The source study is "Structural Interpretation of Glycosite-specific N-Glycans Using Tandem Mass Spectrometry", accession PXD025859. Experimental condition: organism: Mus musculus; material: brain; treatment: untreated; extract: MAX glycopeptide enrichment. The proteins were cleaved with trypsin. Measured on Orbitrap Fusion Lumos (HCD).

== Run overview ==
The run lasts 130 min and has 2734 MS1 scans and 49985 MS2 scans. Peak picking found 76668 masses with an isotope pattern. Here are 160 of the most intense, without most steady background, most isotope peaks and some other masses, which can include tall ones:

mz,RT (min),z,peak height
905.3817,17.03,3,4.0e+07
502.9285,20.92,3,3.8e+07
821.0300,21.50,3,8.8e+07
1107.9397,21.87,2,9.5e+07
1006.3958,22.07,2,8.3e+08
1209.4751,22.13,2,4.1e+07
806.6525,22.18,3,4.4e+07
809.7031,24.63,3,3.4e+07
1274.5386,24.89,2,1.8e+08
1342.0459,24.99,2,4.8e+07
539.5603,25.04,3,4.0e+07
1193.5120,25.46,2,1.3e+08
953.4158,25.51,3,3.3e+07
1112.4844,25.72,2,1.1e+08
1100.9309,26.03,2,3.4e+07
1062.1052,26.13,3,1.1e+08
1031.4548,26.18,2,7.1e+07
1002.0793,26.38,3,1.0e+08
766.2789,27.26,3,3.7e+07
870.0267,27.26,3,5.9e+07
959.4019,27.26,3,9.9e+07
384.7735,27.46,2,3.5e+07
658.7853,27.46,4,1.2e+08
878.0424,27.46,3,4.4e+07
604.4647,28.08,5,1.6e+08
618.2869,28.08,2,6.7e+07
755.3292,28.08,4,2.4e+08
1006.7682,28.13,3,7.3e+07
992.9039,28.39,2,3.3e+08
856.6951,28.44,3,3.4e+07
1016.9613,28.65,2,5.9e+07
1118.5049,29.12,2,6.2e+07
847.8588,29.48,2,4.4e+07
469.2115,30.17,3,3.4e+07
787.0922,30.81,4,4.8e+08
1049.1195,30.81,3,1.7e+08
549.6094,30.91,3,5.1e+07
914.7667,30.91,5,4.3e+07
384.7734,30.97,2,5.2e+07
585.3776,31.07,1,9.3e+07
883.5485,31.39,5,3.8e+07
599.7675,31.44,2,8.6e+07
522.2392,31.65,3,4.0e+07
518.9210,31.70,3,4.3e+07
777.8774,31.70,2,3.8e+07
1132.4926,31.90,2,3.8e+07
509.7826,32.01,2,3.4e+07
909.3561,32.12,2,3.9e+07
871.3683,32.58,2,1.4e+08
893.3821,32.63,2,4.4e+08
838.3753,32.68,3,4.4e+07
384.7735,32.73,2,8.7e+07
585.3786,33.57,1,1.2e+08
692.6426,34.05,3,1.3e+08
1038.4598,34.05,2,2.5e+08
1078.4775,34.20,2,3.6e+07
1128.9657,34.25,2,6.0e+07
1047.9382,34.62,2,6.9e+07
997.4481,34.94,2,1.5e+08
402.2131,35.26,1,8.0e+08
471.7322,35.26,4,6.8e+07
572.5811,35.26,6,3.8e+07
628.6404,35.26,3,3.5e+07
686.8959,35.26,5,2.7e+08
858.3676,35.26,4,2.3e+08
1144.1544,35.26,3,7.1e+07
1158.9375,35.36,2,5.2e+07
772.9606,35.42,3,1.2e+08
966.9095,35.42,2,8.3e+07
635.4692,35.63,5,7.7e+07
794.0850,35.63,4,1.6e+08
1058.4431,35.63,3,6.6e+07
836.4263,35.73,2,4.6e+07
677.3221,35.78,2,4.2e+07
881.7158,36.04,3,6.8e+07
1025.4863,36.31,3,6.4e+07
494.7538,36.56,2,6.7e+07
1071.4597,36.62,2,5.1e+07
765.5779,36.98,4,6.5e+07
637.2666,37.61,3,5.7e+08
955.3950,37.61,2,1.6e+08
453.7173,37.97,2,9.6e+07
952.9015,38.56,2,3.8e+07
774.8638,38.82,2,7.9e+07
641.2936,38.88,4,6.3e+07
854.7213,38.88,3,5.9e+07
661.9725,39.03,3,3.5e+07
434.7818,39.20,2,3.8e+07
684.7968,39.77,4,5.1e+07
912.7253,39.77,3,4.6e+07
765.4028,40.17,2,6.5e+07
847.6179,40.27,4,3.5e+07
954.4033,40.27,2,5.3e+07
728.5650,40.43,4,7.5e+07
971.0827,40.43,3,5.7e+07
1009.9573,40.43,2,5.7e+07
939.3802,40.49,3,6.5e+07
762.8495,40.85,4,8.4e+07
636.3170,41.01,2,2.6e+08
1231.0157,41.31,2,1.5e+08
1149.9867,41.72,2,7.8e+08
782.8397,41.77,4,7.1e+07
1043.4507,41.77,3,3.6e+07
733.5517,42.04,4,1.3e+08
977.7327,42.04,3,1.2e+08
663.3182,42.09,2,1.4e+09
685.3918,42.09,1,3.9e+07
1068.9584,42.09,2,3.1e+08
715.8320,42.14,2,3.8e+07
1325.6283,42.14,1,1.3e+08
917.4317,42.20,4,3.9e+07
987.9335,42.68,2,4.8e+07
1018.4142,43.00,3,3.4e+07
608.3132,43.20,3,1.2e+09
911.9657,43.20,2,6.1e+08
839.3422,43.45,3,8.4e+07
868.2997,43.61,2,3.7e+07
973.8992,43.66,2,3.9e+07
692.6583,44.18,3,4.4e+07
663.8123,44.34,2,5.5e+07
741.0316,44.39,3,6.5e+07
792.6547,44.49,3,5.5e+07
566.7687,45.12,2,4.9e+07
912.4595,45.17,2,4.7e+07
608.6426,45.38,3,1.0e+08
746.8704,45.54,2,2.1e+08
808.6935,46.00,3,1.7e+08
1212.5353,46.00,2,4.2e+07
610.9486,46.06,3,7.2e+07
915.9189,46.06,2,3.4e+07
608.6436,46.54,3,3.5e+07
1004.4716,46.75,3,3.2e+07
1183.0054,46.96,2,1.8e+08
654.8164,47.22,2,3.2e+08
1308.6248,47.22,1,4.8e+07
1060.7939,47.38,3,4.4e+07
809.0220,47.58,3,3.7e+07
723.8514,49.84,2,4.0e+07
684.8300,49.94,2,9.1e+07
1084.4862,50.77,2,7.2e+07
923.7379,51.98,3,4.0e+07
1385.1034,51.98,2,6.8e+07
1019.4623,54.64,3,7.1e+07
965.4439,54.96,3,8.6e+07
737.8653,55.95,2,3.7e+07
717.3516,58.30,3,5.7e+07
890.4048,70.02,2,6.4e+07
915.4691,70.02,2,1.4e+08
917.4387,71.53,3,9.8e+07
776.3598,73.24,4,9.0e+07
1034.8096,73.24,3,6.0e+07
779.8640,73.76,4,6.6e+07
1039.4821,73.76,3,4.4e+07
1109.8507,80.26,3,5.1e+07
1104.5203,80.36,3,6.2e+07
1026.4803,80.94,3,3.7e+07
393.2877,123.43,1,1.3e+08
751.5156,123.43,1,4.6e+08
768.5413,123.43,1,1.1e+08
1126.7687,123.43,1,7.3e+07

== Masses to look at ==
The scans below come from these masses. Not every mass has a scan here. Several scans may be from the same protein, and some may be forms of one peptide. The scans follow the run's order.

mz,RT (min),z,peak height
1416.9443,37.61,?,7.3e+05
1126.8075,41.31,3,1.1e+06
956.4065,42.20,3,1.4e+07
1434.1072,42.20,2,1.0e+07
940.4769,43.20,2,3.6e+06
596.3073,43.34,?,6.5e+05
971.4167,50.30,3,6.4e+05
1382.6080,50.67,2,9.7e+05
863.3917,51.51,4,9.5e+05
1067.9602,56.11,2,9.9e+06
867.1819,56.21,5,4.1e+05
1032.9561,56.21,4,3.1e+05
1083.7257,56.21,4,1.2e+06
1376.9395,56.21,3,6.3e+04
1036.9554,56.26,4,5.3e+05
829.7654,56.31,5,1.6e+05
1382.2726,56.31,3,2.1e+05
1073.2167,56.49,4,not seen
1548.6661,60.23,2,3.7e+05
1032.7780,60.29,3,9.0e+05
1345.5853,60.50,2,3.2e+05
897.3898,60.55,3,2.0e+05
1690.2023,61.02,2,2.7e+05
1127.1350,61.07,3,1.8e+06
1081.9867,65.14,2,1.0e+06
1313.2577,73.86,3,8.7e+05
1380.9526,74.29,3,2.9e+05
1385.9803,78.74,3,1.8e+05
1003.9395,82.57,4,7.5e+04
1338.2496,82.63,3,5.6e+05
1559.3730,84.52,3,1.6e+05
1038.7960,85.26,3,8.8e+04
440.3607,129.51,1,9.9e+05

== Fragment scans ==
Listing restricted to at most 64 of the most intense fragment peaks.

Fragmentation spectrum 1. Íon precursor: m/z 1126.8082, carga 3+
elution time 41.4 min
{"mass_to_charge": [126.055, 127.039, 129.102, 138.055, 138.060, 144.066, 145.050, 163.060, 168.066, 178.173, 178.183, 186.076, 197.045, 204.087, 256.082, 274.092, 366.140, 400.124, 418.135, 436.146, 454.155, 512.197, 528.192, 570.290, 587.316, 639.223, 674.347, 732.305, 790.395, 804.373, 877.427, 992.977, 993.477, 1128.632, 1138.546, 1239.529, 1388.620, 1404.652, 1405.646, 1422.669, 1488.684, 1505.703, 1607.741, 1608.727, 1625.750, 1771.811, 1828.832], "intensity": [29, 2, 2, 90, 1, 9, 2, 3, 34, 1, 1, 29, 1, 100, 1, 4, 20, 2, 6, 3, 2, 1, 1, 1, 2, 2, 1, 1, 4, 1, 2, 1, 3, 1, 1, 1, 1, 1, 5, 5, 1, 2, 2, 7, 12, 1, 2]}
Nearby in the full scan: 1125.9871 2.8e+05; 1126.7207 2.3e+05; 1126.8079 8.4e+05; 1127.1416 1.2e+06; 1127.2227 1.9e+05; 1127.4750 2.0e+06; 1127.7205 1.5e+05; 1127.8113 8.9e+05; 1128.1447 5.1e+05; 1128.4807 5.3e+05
Suggested sequence: no reliable match

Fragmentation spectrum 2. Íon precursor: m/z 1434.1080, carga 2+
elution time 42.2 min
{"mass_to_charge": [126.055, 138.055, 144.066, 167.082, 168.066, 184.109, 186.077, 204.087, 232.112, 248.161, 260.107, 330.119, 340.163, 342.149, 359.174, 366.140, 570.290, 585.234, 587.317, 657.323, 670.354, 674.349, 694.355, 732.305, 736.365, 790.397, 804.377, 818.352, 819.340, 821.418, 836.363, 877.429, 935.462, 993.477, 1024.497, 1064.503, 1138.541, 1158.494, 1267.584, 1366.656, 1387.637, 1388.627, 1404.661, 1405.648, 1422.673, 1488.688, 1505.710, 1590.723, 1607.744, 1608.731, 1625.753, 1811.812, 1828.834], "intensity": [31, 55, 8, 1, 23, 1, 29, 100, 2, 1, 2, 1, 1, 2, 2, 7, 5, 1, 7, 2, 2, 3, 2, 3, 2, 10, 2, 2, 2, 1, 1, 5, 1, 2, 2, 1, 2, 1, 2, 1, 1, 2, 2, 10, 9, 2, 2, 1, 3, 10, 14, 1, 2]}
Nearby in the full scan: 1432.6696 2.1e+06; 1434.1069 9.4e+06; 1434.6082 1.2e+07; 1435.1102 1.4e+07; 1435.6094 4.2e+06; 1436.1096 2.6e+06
Suggested sequence: QMVENFSPNQTK plus an N-glycan near 1445 Da; its composition is open, probability 90%
Protein: Neurofascin (Nfasc, Q810U3)
Annotation: 248.16 y2, 587.32 y5, 674.35 y6, 821.42 y7, 935.46 y8, 1064.50 y9, 260.11 b2, 359.17 b3, 836.36 b7, 570.29 y5-NH3, 657.32 y6-NH3, 342.15 b3-NH3, 585.23 b5-NH3, 732.31 b6-NH3, 818.35 b7-H2O, 819.34 b7-NH3, 1158.49 b10-NH3, 232.11 a2, 138.06 ox HexNAc fragment, 144.07 ox HexNAc fragment, 168.07 ox HexNAc-2H2O, 186.08 ox HexNAc-H2O, 204.09 ox HexNAc, 366.14 ox HexHexNAc, 1422.67 Y0, 1625.75 Y1, 1828.83 Y2, 340.16 int. PNQ

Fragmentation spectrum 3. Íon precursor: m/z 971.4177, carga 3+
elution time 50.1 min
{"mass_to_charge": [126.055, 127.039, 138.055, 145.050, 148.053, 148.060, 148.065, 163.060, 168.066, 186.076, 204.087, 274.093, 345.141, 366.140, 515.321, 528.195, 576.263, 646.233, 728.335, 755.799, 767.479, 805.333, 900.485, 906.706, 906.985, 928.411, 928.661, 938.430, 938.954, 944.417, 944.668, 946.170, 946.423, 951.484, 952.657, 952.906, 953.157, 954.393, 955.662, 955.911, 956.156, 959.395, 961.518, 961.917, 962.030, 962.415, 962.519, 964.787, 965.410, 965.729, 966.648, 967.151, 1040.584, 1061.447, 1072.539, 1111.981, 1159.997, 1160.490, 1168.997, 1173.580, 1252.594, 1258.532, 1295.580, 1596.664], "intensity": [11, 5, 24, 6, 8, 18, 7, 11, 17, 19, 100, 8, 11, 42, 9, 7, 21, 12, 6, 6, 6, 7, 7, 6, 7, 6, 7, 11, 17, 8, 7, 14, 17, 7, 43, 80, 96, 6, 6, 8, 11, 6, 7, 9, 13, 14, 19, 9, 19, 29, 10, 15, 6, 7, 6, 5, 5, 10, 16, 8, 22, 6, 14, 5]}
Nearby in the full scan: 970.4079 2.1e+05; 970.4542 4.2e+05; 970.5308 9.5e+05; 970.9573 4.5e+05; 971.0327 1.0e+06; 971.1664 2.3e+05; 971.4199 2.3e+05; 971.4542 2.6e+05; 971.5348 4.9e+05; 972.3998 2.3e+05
Suggested sequence: DSENPENAGC[Carbamidomethyl]HAEVVAQQNATNPQTSSG, probability 60%; or none of these, probability 40%
Protein: Opioid growth factor receptor-like protein 1 (Ogfrl1, Q8VE52), if the peptide is right
Annotation: 576.26 y6, 755.80 b14++, 805.33 b15++, 1061.45 b20++, 1111.98 b21++, 1169.00 b22++, 1160.00 b22-H2O++, 1160.49 b22-NH3++, 965.41 parent-H2O+++

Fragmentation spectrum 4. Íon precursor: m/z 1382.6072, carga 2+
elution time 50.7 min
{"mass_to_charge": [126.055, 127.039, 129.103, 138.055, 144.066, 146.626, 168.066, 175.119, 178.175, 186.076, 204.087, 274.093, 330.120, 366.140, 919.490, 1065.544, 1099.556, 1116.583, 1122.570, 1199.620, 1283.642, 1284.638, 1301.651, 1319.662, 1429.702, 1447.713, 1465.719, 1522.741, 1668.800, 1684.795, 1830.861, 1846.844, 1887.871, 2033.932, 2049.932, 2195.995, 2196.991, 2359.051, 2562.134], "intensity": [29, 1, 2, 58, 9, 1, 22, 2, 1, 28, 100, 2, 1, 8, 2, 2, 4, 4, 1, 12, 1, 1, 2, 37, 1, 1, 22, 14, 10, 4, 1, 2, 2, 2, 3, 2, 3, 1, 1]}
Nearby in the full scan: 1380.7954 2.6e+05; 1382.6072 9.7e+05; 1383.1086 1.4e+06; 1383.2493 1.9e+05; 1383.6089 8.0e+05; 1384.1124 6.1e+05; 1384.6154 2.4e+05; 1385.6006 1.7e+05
Suggested sequence: unassigned

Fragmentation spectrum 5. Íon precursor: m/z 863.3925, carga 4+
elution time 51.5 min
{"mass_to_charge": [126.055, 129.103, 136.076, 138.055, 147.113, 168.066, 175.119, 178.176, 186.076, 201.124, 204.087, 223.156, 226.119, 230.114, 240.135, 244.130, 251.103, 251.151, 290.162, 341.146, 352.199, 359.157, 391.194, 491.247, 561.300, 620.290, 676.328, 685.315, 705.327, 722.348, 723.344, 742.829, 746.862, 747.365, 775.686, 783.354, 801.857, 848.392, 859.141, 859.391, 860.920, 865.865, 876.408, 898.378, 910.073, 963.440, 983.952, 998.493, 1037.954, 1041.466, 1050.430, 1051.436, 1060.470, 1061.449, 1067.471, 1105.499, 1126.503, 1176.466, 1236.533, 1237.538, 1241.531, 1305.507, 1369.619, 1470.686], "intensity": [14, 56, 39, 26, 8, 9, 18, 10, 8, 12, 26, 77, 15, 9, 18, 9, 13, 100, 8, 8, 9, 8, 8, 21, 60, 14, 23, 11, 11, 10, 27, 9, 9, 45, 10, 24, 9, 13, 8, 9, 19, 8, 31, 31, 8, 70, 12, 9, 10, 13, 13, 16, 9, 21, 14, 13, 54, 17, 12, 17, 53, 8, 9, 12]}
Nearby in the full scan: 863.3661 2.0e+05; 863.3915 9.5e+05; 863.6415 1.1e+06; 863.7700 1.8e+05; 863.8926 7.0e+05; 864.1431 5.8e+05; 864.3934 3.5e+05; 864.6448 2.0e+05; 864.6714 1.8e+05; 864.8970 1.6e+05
Suggested sequence: HLTQQDTRPAEQSLDMDDKDYSEADGLSER, probability 99%
Protein: Band 4.1-like protein 1 (Epb41l1, Q9Z2H5)
Annotation: 175.12 y1, 391.19 y3, 561.30 y5, 676.33 y6, 747.37 y7, 876.41 y8, 963.44 y9, 1126.50 y10, 1241.53 y11, 1369.62 y12, 685.32 y12++, 742.83 y13++, 865.87 y15++, 910.07 y24+++, 1067.47 y28+++, 251.15 b2, 352.20 b3, 723.34 b6, 746.86 b13++, 860.92 b15++, 983.95 b17++, 1041.47 b18++, 775.69 b20+++, 244.13 y4-NH3++, 705.33 b6-H2O, 223.16 a2, 859.14 parent-NH3++++, 201.12 int. SL, 230.11 int. TQ, 251.10 int. YS, 359.16 int. DDK, 136.08 Imm-Y, 859.39 parent-NH3++++ 13C

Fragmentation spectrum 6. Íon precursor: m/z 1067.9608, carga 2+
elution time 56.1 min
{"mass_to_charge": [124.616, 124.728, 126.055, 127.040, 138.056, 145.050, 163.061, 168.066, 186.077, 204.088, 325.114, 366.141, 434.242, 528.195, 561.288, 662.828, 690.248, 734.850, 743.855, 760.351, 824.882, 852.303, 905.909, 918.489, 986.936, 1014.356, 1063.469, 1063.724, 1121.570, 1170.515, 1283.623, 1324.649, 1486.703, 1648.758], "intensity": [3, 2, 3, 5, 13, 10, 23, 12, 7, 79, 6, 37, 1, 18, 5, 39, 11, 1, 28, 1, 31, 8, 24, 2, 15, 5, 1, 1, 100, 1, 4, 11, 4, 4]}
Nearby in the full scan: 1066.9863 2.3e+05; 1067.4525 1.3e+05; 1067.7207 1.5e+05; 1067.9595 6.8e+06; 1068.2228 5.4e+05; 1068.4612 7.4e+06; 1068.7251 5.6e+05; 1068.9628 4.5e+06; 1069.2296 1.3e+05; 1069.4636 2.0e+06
Suggested sequence: no peptide assigned

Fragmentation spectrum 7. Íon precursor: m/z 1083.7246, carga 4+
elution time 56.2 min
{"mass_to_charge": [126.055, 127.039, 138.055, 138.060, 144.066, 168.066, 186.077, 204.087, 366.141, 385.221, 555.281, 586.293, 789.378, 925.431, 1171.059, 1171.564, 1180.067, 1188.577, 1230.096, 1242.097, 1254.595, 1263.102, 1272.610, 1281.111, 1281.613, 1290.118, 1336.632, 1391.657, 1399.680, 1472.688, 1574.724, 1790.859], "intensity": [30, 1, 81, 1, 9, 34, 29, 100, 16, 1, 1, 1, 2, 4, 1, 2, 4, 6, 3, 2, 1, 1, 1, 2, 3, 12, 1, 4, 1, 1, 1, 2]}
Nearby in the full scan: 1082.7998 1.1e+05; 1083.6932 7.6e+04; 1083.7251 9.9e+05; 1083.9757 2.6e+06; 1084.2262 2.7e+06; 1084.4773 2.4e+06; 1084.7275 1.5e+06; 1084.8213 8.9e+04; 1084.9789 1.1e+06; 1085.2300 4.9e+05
Suggested sequence: HNFRPGTDFVVEYIDSNHTK plus an N-glycan near 1956 Da; its composition is open, probability 90%
Protein: Neurofascin (Nfasc, Q810U3)
Annotation: 385.22 y3, 586.29 y5, 555.28 b4, 925.43 b8, 1171.56 b10, 1399.68 b12, 1790.86 b15, 138.06 ox HexNAc fragment, 144.07 ox HexNAc fragment, 168.07 ox HexNAc-2H2O, 186.08 ox HexNAc-H2O, 204.09 ox HexNAc, 366.14 ox HexHexNAc, 1188.58 Y0++, 1290.12 Y1++, 1391.66 Y2++, 1472.69 Y3++

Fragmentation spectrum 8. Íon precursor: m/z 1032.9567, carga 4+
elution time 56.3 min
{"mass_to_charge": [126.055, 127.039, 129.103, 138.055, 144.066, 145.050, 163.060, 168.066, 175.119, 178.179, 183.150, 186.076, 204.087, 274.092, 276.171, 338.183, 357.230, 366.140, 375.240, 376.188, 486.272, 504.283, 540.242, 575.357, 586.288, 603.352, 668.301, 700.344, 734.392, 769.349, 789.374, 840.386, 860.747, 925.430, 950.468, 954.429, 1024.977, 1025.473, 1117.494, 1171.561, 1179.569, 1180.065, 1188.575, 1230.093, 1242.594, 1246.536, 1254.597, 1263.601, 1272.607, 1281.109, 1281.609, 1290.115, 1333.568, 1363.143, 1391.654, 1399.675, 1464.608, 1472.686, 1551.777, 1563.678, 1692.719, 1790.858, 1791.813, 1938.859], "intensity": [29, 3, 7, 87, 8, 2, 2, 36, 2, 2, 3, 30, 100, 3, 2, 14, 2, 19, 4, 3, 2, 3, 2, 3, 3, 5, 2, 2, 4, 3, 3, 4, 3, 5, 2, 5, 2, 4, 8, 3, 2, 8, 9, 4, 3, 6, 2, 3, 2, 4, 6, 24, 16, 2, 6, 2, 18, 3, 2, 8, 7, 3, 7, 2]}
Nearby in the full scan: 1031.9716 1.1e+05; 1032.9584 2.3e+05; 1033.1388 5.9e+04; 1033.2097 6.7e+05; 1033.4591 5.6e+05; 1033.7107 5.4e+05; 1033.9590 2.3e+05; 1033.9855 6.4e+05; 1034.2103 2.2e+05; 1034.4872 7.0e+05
Suggested sequence: HNFRPGTDFVVEYIDSNHTK carrying about 1753 Da of N-glycan of unsettled composition, probability 90%
Protein: Neurofascin (Nfasc, Q810U3)
Annotation: 586.29 y5, 925.43 b8, 1171.56 b10, 1399.68 b12, 700.34 b12++, 1790.86 b15, 129.10 y1-H2O, 138.06 ox HexNAc fragment, 144.07 ox HexNAc fragment, 168.07 ox HexNAc-2H2O, 186.08 ox HexNAc-H2O, 204.09 ox HexNAc, 366.14 ox HexHexNAc, 1290.12 Y1++, 1363.14 Y1+Fuc++, 1391.65 Y2++, 1472.69 Y3++

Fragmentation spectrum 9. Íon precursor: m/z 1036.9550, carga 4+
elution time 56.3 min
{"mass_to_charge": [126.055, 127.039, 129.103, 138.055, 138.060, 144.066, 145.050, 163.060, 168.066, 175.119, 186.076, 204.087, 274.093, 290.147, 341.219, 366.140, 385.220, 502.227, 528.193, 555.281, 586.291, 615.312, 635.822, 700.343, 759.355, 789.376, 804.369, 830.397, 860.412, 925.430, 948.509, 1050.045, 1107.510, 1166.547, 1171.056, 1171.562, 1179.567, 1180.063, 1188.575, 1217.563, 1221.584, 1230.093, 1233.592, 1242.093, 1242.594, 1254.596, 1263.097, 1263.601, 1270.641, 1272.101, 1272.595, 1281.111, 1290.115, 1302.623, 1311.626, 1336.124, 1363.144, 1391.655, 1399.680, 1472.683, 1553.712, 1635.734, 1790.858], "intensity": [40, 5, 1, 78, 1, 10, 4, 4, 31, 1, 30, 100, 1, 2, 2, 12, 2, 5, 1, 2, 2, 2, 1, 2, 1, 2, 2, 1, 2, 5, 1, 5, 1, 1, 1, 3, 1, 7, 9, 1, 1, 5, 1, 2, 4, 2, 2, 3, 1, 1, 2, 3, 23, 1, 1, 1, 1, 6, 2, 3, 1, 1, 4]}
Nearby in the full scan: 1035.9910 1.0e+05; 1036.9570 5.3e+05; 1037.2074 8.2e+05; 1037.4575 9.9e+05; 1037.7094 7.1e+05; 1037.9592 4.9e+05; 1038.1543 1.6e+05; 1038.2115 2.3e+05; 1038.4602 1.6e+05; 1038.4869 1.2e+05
Suggested sequence: HNFRPGTDFVVEYIDSN[Glycan:HexNAc4Hex5Fuc1]HTK, probability 90%
Protein: Neurofascin (Nfasc, Q810U3)
Annotation: 385.22 y3, 586.29 y5, 555.28 b4, 925.43 b8, 1171.56 b10, 1270.64 b11, 635.82 b11++, 1399.68 b12, 700.34 b12++, 1790.86 b15, 129.10 y1-H2O, 138.06 ox HexNAc fragment, 144.07 ox HexNAc fragment, 168.07 ox HexNAc-2H2O, 186.08 ox HexNAc-H2O, 204.09 ox HexNAc, 366.14 ox HexHexNAc, 528.19 ox Hex2HexNAc, 860.41 Y1+++, 1290.12 Y1++, 1363.14 Y1+Fuc++, 1391.66 Y2++, 1472.68 Y3++, 1553.71 Y4++

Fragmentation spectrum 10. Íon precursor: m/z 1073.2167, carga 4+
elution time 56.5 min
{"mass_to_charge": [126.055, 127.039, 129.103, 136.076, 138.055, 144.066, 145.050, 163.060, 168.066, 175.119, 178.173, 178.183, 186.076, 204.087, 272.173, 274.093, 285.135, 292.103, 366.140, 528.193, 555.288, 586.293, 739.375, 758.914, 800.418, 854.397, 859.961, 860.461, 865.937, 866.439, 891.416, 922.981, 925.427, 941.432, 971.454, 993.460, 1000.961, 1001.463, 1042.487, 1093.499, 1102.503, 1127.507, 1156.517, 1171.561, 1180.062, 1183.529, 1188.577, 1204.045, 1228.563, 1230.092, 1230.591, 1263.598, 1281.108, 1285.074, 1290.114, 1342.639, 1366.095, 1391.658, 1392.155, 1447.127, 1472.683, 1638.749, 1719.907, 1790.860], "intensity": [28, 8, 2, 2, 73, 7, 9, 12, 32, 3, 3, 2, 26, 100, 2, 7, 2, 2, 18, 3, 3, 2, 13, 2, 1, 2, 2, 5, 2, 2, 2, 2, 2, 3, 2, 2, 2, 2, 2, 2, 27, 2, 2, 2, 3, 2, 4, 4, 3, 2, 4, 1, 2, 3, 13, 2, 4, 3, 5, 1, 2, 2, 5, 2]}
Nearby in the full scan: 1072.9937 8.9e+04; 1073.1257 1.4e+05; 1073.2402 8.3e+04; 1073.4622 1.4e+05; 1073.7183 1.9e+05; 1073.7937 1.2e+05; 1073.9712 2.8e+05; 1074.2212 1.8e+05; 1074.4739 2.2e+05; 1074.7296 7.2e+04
Suggested sequence: HNFRPGTDFVVEYIDSNHTK carrying about 1914 Da of N-glycan of unsettled composition, probability 90%
Protein: Neurofascin (Nfasc, Q810U3)
Annotation: 586.29 y5, 555.29 b4, 925.43 b8, 1171.56 b10, 1790.86 b15, 129.10 y1-H2O, 285.14 y5-NH3++, 854.40 y15-NH3++, 138.06 ox HexNAc fragment, 144.07 ox HexNAc fragment, 168.07 ox HexNAc-2H2O, 186.08 ox HexNAc-H2O, 204.09 ox HexNAc, 274.09 ox NeuAc-H2O, 292.10 ox NeuAc, 366.14 ox HexHexNAc, 528.19 ox Hex2HexNAc, 1290.11 Y1++, 1391.66 Y2++, 1472.68 Y3++, 136.08 Imm-Y, 1392.16 Y2++ 13C

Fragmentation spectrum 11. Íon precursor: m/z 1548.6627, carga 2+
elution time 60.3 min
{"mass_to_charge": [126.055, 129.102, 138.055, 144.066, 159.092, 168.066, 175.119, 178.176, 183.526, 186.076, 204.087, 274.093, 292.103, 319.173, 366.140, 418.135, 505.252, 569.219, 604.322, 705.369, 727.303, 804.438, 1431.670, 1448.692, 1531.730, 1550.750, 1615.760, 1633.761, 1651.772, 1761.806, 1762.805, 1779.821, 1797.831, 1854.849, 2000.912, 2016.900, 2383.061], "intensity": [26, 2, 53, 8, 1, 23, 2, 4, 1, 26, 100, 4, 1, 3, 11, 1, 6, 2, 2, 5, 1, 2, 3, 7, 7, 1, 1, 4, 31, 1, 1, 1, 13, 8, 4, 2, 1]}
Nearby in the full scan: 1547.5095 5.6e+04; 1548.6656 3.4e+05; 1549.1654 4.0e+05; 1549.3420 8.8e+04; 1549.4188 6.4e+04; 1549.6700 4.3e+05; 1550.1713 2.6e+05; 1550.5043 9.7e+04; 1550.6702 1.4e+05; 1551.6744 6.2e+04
Suggested sequence: ETWNNVTVWGSR, glycosylated (about 1648 Da of glycan, composition uncertain), probability 90%
Protein: Neurofascin (Nfasc, Q810U3)
Annotation: 175.12 y1, 319.17 y3, 505.25 y4, 604.32 y5, 705.37 y6, 804.44 y7, 727.30 b6-NH3, 138.06 ox HexNAc fragment, 144.07 ox HexNAc fragment, 168.07 ox HexNAc-2H2O, 186.08 ox HexNAc-H2O, 204.09 ox HexNAc, 366.14 ox HexHexNAc, 1448.69 Y0, 1651.77 Y1, 1797.83 Y1+Fuc, 1854.85 Y2, 2000.91 Y2+Fuc, 2016.90 Y3, 159.09 Imm-W

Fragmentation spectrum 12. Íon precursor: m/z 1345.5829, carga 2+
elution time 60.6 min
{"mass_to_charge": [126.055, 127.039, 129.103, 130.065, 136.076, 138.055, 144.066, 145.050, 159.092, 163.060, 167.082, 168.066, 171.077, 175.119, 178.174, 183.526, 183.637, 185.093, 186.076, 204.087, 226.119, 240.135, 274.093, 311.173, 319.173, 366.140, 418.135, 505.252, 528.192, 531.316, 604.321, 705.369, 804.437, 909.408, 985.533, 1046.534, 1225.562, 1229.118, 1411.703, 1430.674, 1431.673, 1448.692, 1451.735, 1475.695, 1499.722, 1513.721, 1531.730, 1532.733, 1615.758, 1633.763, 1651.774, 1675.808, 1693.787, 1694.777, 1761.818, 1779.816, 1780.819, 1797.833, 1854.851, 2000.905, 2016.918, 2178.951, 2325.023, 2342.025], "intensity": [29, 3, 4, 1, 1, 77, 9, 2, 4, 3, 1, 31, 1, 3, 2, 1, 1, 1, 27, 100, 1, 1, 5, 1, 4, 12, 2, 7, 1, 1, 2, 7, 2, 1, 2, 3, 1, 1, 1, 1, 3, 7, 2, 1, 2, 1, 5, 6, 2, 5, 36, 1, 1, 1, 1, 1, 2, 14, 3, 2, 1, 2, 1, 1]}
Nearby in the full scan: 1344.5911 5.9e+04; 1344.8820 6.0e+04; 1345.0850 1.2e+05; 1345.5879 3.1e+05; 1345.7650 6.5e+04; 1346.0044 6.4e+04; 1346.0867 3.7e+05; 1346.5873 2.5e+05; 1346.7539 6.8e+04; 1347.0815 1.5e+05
Suggested sequence: ETWNNVTVWGSR with an N-glycan of about 1241 Da, composition not settled, probability 90%
Protein: Neurofascin (Nfasc, Q810U3)
Annotation: 175.12 y1, 319.17 y3, 505.25 y4, 604.32 y5, 705.37 y6, 804.44 y7, 138.06 ox HexNAc fragment, 144.07 ox HexNAc fragment, 168.07 ox HexNAc-2H2O, 186.08 ox HexNAc-H2O, 204.09 ox HexNAc, 366.14 ox HexHexNAc, 528.19 ox Hex2HexNAc, 1448.69 Y0, 1651.77 Y1, 1797.83 Y1+Fuc, 1854.85 Y2, 2000.91 Y2+Fuc, 2016.92 Y3, 2178.95 Y4, 159.09 Imm-W

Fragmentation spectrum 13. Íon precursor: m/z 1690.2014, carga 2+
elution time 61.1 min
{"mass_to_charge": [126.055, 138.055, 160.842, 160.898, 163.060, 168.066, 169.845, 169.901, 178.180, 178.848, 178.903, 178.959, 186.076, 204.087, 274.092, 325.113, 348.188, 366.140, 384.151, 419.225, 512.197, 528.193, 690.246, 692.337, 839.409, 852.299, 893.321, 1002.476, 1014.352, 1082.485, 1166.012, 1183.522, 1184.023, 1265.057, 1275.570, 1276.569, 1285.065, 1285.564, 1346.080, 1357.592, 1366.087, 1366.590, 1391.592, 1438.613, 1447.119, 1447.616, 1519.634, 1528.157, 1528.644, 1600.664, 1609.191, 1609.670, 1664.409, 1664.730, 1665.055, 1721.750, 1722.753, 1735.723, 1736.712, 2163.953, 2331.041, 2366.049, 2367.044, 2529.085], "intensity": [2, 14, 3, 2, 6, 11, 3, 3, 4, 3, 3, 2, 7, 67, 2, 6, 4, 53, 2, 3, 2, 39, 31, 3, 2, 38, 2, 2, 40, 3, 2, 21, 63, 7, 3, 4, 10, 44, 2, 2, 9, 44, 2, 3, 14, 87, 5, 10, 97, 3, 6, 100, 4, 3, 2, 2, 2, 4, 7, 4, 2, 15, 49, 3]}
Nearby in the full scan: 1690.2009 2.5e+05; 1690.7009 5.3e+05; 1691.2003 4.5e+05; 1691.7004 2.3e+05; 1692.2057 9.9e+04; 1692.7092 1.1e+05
Suggested sequence: ITNVSEEDSGEYFC[Carbamidomethyl]LASNK, glycosylated (about 1216 Da of glycan, composition uncertain), probability 90%
Protein: Neurofascin (Nfasc, Q810U3)
Annotation: 348.19 y3, 419.23 y4, 692.34 y6, 839.41 y7, 1002.48 y8, 1275.57 y11, 1519.63 y13, 1735.72 y15, 138.06 ox HexNAc fragment, 168.07 ox HexNAc-2H2O, 186.08 ox HexNAc-H2O, 204.09 ox HexNAc, 366.14 ox HexHexNAc, 528.19 ox Hex2HexNAc, 1183.52 Y1++, 1285.07 Y2++, 1366.09 Y3++, 1447.12 Y4++, 1528.16 Y5++, 2366.05 Y1, 1276.57 y11 13C, 1736.71 y15 13C

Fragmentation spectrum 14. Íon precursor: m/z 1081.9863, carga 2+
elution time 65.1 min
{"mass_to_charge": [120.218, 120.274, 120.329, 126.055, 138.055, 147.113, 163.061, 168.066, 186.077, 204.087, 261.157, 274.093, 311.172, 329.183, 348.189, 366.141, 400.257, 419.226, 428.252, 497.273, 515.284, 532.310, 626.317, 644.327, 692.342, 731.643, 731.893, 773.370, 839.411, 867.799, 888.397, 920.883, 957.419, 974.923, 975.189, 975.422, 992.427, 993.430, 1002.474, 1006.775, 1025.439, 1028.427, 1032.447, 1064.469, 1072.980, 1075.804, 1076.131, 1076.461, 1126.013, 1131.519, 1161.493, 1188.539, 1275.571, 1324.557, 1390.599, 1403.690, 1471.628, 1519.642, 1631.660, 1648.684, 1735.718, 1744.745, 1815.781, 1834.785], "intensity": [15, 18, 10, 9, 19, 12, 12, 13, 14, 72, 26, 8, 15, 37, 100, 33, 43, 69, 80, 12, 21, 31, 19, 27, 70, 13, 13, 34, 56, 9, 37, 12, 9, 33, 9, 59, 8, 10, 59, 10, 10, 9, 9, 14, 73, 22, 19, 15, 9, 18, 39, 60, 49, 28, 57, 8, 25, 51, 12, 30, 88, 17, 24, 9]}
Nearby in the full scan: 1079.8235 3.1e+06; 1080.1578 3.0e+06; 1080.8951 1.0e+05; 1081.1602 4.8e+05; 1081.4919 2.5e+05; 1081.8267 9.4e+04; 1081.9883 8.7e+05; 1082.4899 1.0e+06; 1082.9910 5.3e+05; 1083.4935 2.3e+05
Suggested sequence: ITNVSEEDSGEYFC[Carbamidomethyl]LASNK, probability 99%
Protein: Neurofascin (Nfasc, Q810U3)
Annotation: 147.11 y1, 261.16 y2, 348.19 y3, 419.23 y4, 532.31 y5, 692.34 y6, 839.41 y7, 1002.47 y8, 1131.52 y9, 1188.54 y10, 1275.57 y11, 1390.60 y12, 1519.64 y13, 1648.68 y14, 1735.72 y15, 1834.79 y16, 974.92 y17++, 1025.44 y18++, 329.18 b3, 428.25 b4, 515.28 b5, 644.33 b6, 773.37 b7, 888.40 b8, 975.42 b9, 1032.45 b10, 1161.49 b11, 1324.56 b12, 1471.63 b13, 1631.66 b14, 1744.75 b15, 1815.78 b16, 311.17 b3-H2O, 497.27 b5-H2O, 626.32 b6-H2O, 957.42 b9-H2O, 400.26 a4, 1072.98 parent-H2O++

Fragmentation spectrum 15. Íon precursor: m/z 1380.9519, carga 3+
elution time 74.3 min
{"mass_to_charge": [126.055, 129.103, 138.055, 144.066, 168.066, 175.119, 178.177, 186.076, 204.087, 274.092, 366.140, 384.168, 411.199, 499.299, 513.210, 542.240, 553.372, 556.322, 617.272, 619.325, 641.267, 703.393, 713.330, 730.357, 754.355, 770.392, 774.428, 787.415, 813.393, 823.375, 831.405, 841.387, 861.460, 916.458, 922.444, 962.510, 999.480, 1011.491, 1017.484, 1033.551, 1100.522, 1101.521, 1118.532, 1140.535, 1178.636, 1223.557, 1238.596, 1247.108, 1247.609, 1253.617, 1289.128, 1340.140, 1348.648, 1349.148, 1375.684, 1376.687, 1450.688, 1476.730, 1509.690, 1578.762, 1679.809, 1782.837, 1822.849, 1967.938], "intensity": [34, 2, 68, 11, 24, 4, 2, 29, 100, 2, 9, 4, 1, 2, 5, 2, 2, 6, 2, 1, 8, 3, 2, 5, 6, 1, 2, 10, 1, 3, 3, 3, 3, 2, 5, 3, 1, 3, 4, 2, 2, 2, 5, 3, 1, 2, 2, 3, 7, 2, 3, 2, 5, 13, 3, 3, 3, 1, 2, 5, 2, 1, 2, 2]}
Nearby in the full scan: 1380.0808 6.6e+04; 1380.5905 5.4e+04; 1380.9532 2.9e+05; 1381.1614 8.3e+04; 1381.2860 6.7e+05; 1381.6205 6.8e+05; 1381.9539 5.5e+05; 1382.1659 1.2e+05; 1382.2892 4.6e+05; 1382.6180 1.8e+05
Suggested sequence: KNNMEITWTPMNATSAFGPNLR with an N-glycan of about 1648 Da, composition not settled, probability 90%
Protein: Neurofascin (Nfasc, Q810U3)
Annotation: 175.12 y1, 499.30 y4, 556.32 y5, 703.39 y6, 774.43 y7, 861.46 y8, 962.51 y9, 1033.55 y10, 1375.68 y13, 1476.73 y14, 617.27 b5, 730.36 b6, 831.41 b7, 1017.48 b8, 1118.53 b9, 713.33 b6-NH3, 813.39 b7-H2O, 999.48 b8-H2O, 1100.52 b9-H2O, 138.06 ox HexNAc fragment, 144.07 ox HexNAc fragment, 168.07 ox HexNAc-2H2O, 186.08 ox HexNAc-H2O, 204.09 ox HexNAc, 366.14 ox HexHexNAc, 1247.11 Y0++, 1348.65 Y1++, 1101.52 b9-H2O 13C, 1247.61 Y0++ 13C, 1349.15 Y1++ 13C, 1376.69 y13 13C

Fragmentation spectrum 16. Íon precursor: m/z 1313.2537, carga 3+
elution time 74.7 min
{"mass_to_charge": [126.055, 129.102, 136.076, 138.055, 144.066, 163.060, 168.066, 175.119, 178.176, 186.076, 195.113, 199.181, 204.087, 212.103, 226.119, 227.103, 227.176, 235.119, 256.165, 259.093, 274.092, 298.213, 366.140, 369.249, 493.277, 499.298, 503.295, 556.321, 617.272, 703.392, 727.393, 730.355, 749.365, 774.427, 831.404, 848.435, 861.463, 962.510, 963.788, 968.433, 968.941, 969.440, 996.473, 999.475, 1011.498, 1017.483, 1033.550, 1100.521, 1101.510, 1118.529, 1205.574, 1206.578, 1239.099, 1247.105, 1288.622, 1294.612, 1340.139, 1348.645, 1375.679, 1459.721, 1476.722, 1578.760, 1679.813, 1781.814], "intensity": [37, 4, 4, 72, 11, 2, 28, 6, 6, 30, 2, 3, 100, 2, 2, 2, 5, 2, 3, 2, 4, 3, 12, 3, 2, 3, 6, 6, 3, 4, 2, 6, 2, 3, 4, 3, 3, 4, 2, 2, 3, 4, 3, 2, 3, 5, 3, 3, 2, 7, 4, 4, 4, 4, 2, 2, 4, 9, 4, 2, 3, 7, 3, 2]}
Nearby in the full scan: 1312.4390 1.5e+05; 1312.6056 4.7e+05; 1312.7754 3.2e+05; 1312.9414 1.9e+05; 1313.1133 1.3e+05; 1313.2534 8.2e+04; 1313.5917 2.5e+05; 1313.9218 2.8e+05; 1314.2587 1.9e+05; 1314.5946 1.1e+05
Suggested sequence: KNNMEITWTPMNATSAFGPNLR carrying about 1445 Da of N-glycan of unsettled composition, probability 90%
Protein: Neurofascin (Nfasc, Q810U3)
Annotation: 175.12 y1, 499.30 y4, 556.32 y5, 703.39 y6, 774.43 y7, 861.46 y8, 962.51 y9, 1033.55 y10, 1375.68 y13, 1476.72 y14, 617.27 b5, 730.36 b6, 831.40 b7, 1017.48 b8, 1118.53 b9, 969.44 b17++, 226.12 b2-NH3, 999.48 b8-H2O, 1100.52 b9-H2O, 1101.51 b9-NH3, 138.06 ox HexNAc fragment, 144.07 ox HexNAc fragment, 168.07 ox HexNAc-2H2O, 186.08 ox HexNAc-H2O, 204.09 ox HexNAc, 366.14 ox HexHexNAc, 1247.11 Y0++, 1348.65 Y1++, 212.10 int. PN

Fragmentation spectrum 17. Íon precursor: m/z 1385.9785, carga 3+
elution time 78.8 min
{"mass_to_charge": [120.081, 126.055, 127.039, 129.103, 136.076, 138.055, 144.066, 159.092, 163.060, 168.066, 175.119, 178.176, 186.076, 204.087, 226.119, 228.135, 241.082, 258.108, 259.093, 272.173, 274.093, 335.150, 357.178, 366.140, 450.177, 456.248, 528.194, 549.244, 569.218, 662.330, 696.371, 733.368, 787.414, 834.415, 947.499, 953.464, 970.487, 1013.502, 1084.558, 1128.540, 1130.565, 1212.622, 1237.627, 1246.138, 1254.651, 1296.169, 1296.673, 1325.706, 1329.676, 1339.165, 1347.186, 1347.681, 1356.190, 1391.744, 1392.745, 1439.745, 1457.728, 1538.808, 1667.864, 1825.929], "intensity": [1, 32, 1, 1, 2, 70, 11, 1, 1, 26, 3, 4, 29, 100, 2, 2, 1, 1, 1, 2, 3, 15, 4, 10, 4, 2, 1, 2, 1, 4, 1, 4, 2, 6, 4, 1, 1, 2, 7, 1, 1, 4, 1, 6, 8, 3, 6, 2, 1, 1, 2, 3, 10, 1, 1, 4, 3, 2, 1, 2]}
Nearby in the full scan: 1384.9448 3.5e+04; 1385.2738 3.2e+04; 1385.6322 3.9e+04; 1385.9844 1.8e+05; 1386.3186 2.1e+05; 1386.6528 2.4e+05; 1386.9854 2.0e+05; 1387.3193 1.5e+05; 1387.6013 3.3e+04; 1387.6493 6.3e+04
Suggested sequence: VQEVLNGTEVNLQHLTALVDC[Carbamidomethyl]R plus an N-glycan near 1648 Da; its composition is open, probability 90%
Protein: Protein tweety homolog 3 (Ttyh3, Q6P5F7)
Annotation: 175.12 y1, 335.15 y2, 450.18 y3, 549.24 y4, 662.33 y5, 733.37 y6, 834.42 y7, 947.50 y8, 1084.56 y9, 1212.62 y10, 1325.71 y11, 1439.75 y12, 1538.81 y13, 1667.86 y14, 1825.93 y16, 228.14 b2, 357.18 b3, 456.25 b4, 970.49 b9, 1296.67 b12, 953.46 b9-NH3, 138.06 ox HexNAc fragment, 144.07 ox HexNAc fragment, 168.07 ox HexNAc-2H2O, 186.08 ox HexNAc-H2O, 204.09 ox HexNAc, 366.14 ox HexHexNAc, 528.19 ox Hex2HexNAc, 1254.65 Y0++, 1356.19 Y1++, 1457.73 Y2++, 258.11 int. QE

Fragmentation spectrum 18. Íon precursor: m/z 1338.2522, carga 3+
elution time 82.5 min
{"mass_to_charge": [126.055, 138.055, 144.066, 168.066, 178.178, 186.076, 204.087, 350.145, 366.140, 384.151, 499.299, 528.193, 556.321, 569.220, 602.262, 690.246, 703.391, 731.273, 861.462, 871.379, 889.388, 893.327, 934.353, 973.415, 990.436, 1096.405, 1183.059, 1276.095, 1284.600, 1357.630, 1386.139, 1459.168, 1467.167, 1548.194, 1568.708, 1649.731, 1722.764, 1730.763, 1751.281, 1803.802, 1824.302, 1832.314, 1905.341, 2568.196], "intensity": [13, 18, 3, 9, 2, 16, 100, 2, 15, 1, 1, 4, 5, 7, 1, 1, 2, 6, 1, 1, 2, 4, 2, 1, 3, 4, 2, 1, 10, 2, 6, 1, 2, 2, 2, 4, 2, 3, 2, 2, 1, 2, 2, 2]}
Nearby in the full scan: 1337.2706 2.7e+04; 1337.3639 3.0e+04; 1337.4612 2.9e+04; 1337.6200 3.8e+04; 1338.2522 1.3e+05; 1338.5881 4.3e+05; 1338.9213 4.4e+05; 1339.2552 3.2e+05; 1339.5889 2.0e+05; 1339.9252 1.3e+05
Suggested sequence: NNMEITWTPMN[Glycan:HexNAc5Hex3Fuc1]ATSAFGPNLR, probability 90%
Protein: Neurofascin (Nfasc, Q810U3)
Annotation: 499.30 y4, 556.32 y5, 703.39 y6, 861.46 y8, 602.26 b5, 889.39 b7, 990.44 b8, 871.38 b7-H2O, 973.42 b8-NH3, 138.06 ox HexNAc fragment, 144.07 ox HexNAc fragment, 168.07 ox HexNAc-2H2O, 186.08 ox HexNAc-H2O, 204.09 ox HexNAc, 366.14 ox HexHexNAc, 528.19 ox Hex2HexNAc, 1183.06 Y0++, 1284.60 Y1++, 1357.63 Y1+Fuc++, 1386.14 Y2++, 1459.17 Y2+Fuc++, 1467.17 Y3++, 1548.19 Y4++, 2568.20 Y1

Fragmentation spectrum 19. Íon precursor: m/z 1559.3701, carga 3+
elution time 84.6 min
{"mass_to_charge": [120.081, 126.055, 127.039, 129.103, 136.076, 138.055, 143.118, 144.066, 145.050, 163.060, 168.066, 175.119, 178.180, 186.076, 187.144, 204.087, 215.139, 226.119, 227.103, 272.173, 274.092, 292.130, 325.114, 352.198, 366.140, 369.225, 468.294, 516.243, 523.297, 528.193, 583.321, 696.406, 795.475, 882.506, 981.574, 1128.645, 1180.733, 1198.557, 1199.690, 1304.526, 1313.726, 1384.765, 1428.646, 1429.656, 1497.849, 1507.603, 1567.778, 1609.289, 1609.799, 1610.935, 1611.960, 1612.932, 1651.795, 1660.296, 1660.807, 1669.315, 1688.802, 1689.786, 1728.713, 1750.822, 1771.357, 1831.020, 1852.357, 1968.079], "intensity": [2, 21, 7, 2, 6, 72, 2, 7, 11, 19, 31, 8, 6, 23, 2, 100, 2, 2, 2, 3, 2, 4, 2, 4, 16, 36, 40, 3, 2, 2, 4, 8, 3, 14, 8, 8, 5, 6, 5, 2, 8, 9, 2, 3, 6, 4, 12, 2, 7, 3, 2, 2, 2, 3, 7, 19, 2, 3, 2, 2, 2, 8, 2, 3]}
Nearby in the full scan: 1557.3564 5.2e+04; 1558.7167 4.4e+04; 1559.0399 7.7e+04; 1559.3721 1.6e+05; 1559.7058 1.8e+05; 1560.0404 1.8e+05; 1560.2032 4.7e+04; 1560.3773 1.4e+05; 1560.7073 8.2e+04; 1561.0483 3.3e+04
Suggested sequence: AVYQC[Carbamidomethyl]N[Glycan:HexNAc2Hex7]TSNEHGYLLANAFVSVLDVPPR as its M+1 isotope, probability 90%
Protein: Neurofascin (Nfasc, Q810U3)
Annotation: 175.12 y1, 272.17 y2, 369.23 y3, 468.29 y4, 583.32 y5, 696.41 y6, 795.48 y7, 882.51 y8, 981.57 y9, 1128.65 y10, 1199.69 y11, 1313.73 y12, 1384.77 y13, 1497.85 y14, 1610.94 y15, 1831.02 y17, 1968.08 y18, 1304.53 b11, 352.20 y3-NH3, 1507.60 b13-NH3, 143.12 a2, 138.06 ox HexNAc fragment, 144.07 ox HexNAc fragment, 168.07 ox HexNAc-2H2O, 186.08 ox HexNAc-H2O, 204.09 ox HexNAc, 366.14 ox HexHexNAc, 528.19 ox Hex2HexNAc, 1567.78 Y0++, 1669.32 Y1++, 292.13 int. YQ, 120.08 Imm-F, 136.08 Imm-Y

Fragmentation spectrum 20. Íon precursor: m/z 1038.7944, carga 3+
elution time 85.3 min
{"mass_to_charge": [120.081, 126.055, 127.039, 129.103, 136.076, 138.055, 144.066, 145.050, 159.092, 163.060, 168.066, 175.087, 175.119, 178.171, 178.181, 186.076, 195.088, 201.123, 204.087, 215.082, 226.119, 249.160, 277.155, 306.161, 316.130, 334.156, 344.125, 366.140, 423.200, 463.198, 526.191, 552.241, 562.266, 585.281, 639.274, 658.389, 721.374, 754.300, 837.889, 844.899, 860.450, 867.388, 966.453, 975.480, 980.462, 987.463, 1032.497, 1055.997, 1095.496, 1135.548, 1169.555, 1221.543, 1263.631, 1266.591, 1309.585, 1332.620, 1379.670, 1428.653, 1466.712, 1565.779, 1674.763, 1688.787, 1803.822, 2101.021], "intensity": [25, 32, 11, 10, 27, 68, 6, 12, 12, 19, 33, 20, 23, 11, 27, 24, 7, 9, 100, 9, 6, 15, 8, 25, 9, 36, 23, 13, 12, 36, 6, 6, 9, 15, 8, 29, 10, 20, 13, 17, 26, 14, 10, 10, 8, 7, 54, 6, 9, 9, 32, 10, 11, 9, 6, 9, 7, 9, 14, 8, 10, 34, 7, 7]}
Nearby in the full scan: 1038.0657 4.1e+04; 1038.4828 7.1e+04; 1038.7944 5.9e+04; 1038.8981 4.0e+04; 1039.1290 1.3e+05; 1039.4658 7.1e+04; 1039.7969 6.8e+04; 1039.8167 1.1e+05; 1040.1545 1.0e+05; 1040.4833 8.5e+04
Suggested sequence: unassigned

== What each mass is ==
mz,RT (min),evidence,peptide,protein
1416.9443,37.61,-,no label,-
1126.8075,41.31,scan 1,no label,-
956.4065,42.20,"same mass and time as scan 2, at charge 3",QMVENFSPNQTK plus an N-glycan near 1445 Da; its composition is open,Nfasc
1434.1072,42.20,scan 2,"QMVENFSPNQTK, glycosylated (about 1445 Da of glycan, composition uncertain)",Nfasc
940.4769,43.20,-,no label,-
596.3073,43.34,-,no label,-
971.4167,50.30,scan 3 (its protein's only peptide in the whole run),DSENPENAGC[Carbamidomethyl]HAEVVAQQNATNPQTSSG (uncertain),"Ogfrl1, if the peptide is right (rests on one peptide)"
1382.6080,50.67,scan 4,no label,-
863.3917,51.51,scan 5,HLTQQDTRPAEQSLDMDDKDYSEADGLSER,Epb41l1
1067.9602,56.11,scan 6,no label,-
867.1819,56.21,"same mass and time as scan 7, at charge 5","HNFRPGTDFVVEYIDSNHTK, glycosylated (about 1956 Da of glycan, composition uncertain)",Nfasc
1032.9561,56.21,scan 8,"HNFRPGTDFVVEYIDSNHTK, glycosylated (about 1753 Da of glycan, composition uncertain)",Nfasc
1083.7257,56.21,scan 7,HNFRPGTDFVVEYIDSNHTK plus an N-glycan near 1956 Da; its composition is open,Nfasc
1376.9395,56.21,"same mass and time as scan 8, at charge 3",HNFRPGTDFVVEYIDSNHTK plus an N-glycan near 1753 Da; its composition is open,Nfasc
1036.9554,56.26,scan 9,HNFRPGTDFVVEYIDSN[Glycan:HexNAc4Hex5Fuc1]HTK,Nfasc
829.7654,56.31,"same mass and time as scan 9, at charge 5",HNFRPGTDFVVEYIDSN[Glycan:HexNAc4Hex5Fuc1]HTK,Nfasc
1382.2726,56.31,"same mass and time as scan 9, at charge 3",HNFRPGTDFVVEYIDSN[Glycan:HexNAc4Hex5Fuc1]HTK,Nfasc
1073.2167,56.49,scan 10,HNFRPGTDFVVEYIDSNHTK plus an N-glycan near 1914 Da; its composition is open,Nfasc
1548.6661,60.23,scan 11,"ETWNNVTVWGSR with an N-glycan of about 1648 Da, composition not settled",Nfasc
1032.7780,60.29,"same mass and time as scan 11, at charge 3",ETWNNVTVWGSR carrying about 1648 Da of N-glycan of unsettled composition,Nfasc
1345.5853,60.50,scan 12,ETWNNVTVWGSR carrying about 1241 Da of N-glycan of unsettled composition,Nfasc
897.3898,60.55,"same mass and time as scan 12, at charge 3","ETWNNVTVWGSR, glycosylated (about 1241 Da of glycan, composition uncertain)",Nfasc
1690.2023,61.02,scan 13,ITNVSEEDSGEYFC[Carbamidomethyl]LASNK plus an N-glycan near 1216 Da; its composition is open,Nfasc
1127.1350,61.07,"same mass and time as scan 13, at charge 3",ITNVSEEDSGEYFC[Carbamidomethyl]LASNK carrying about 1216 Da of N-glycan of unsettled composition,Nfasc
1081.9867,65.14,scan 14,ITNVSEEDSGEYFC[Carbamidomethyl]LASNK,Nfasc
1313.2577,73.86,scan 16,KNNMEITWTPMNATSAFGPNLR plus an N-glycan near 1445 Da; its composition is open,Nfasc
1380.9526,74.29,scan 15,KNNMEITWTPMNATSAFGPNLR plus an N-glycan near 1648 Da; its composition is open,Nfasc
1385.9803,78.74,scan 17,VQEVLNGTEVNLQHLTALVDC[Carbamidomethyl]R carrying about 1648 Da of N-glycan of unsettled composition,Ttyh3
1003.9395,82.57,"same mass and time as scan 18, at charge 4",NNMEITWTPMN[Glycan:HexNAc5Hex3Fuc1]ATSAFGPNLR,Nfasc
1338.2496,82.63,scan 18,NNMEITWTPMN[Glycan:HexNAc5Hex3Fuc1]ATSAFGPNLR,Nfasc
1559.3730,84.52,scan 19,AVYQC[Carbamidomethyl]N[Glycan:HexNAc2Hex7]TSNEHGYLLANAFVSVLDVPPR as its M+1 isotope,Nfasc
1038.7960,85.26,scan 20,no label,-
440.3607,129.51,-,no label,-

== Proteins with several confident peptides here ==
- Scans 2, 7, 8, 9, 10, 11, 12, 13, 14, 15, 16, 18 and 19: 7 peptides of Neurofascin (Nfasc, Q810U3). These scans cover residues 303-321, 404-431, 741-762, 774-785, 873-884 and 1031-1050 of its 1240 residues.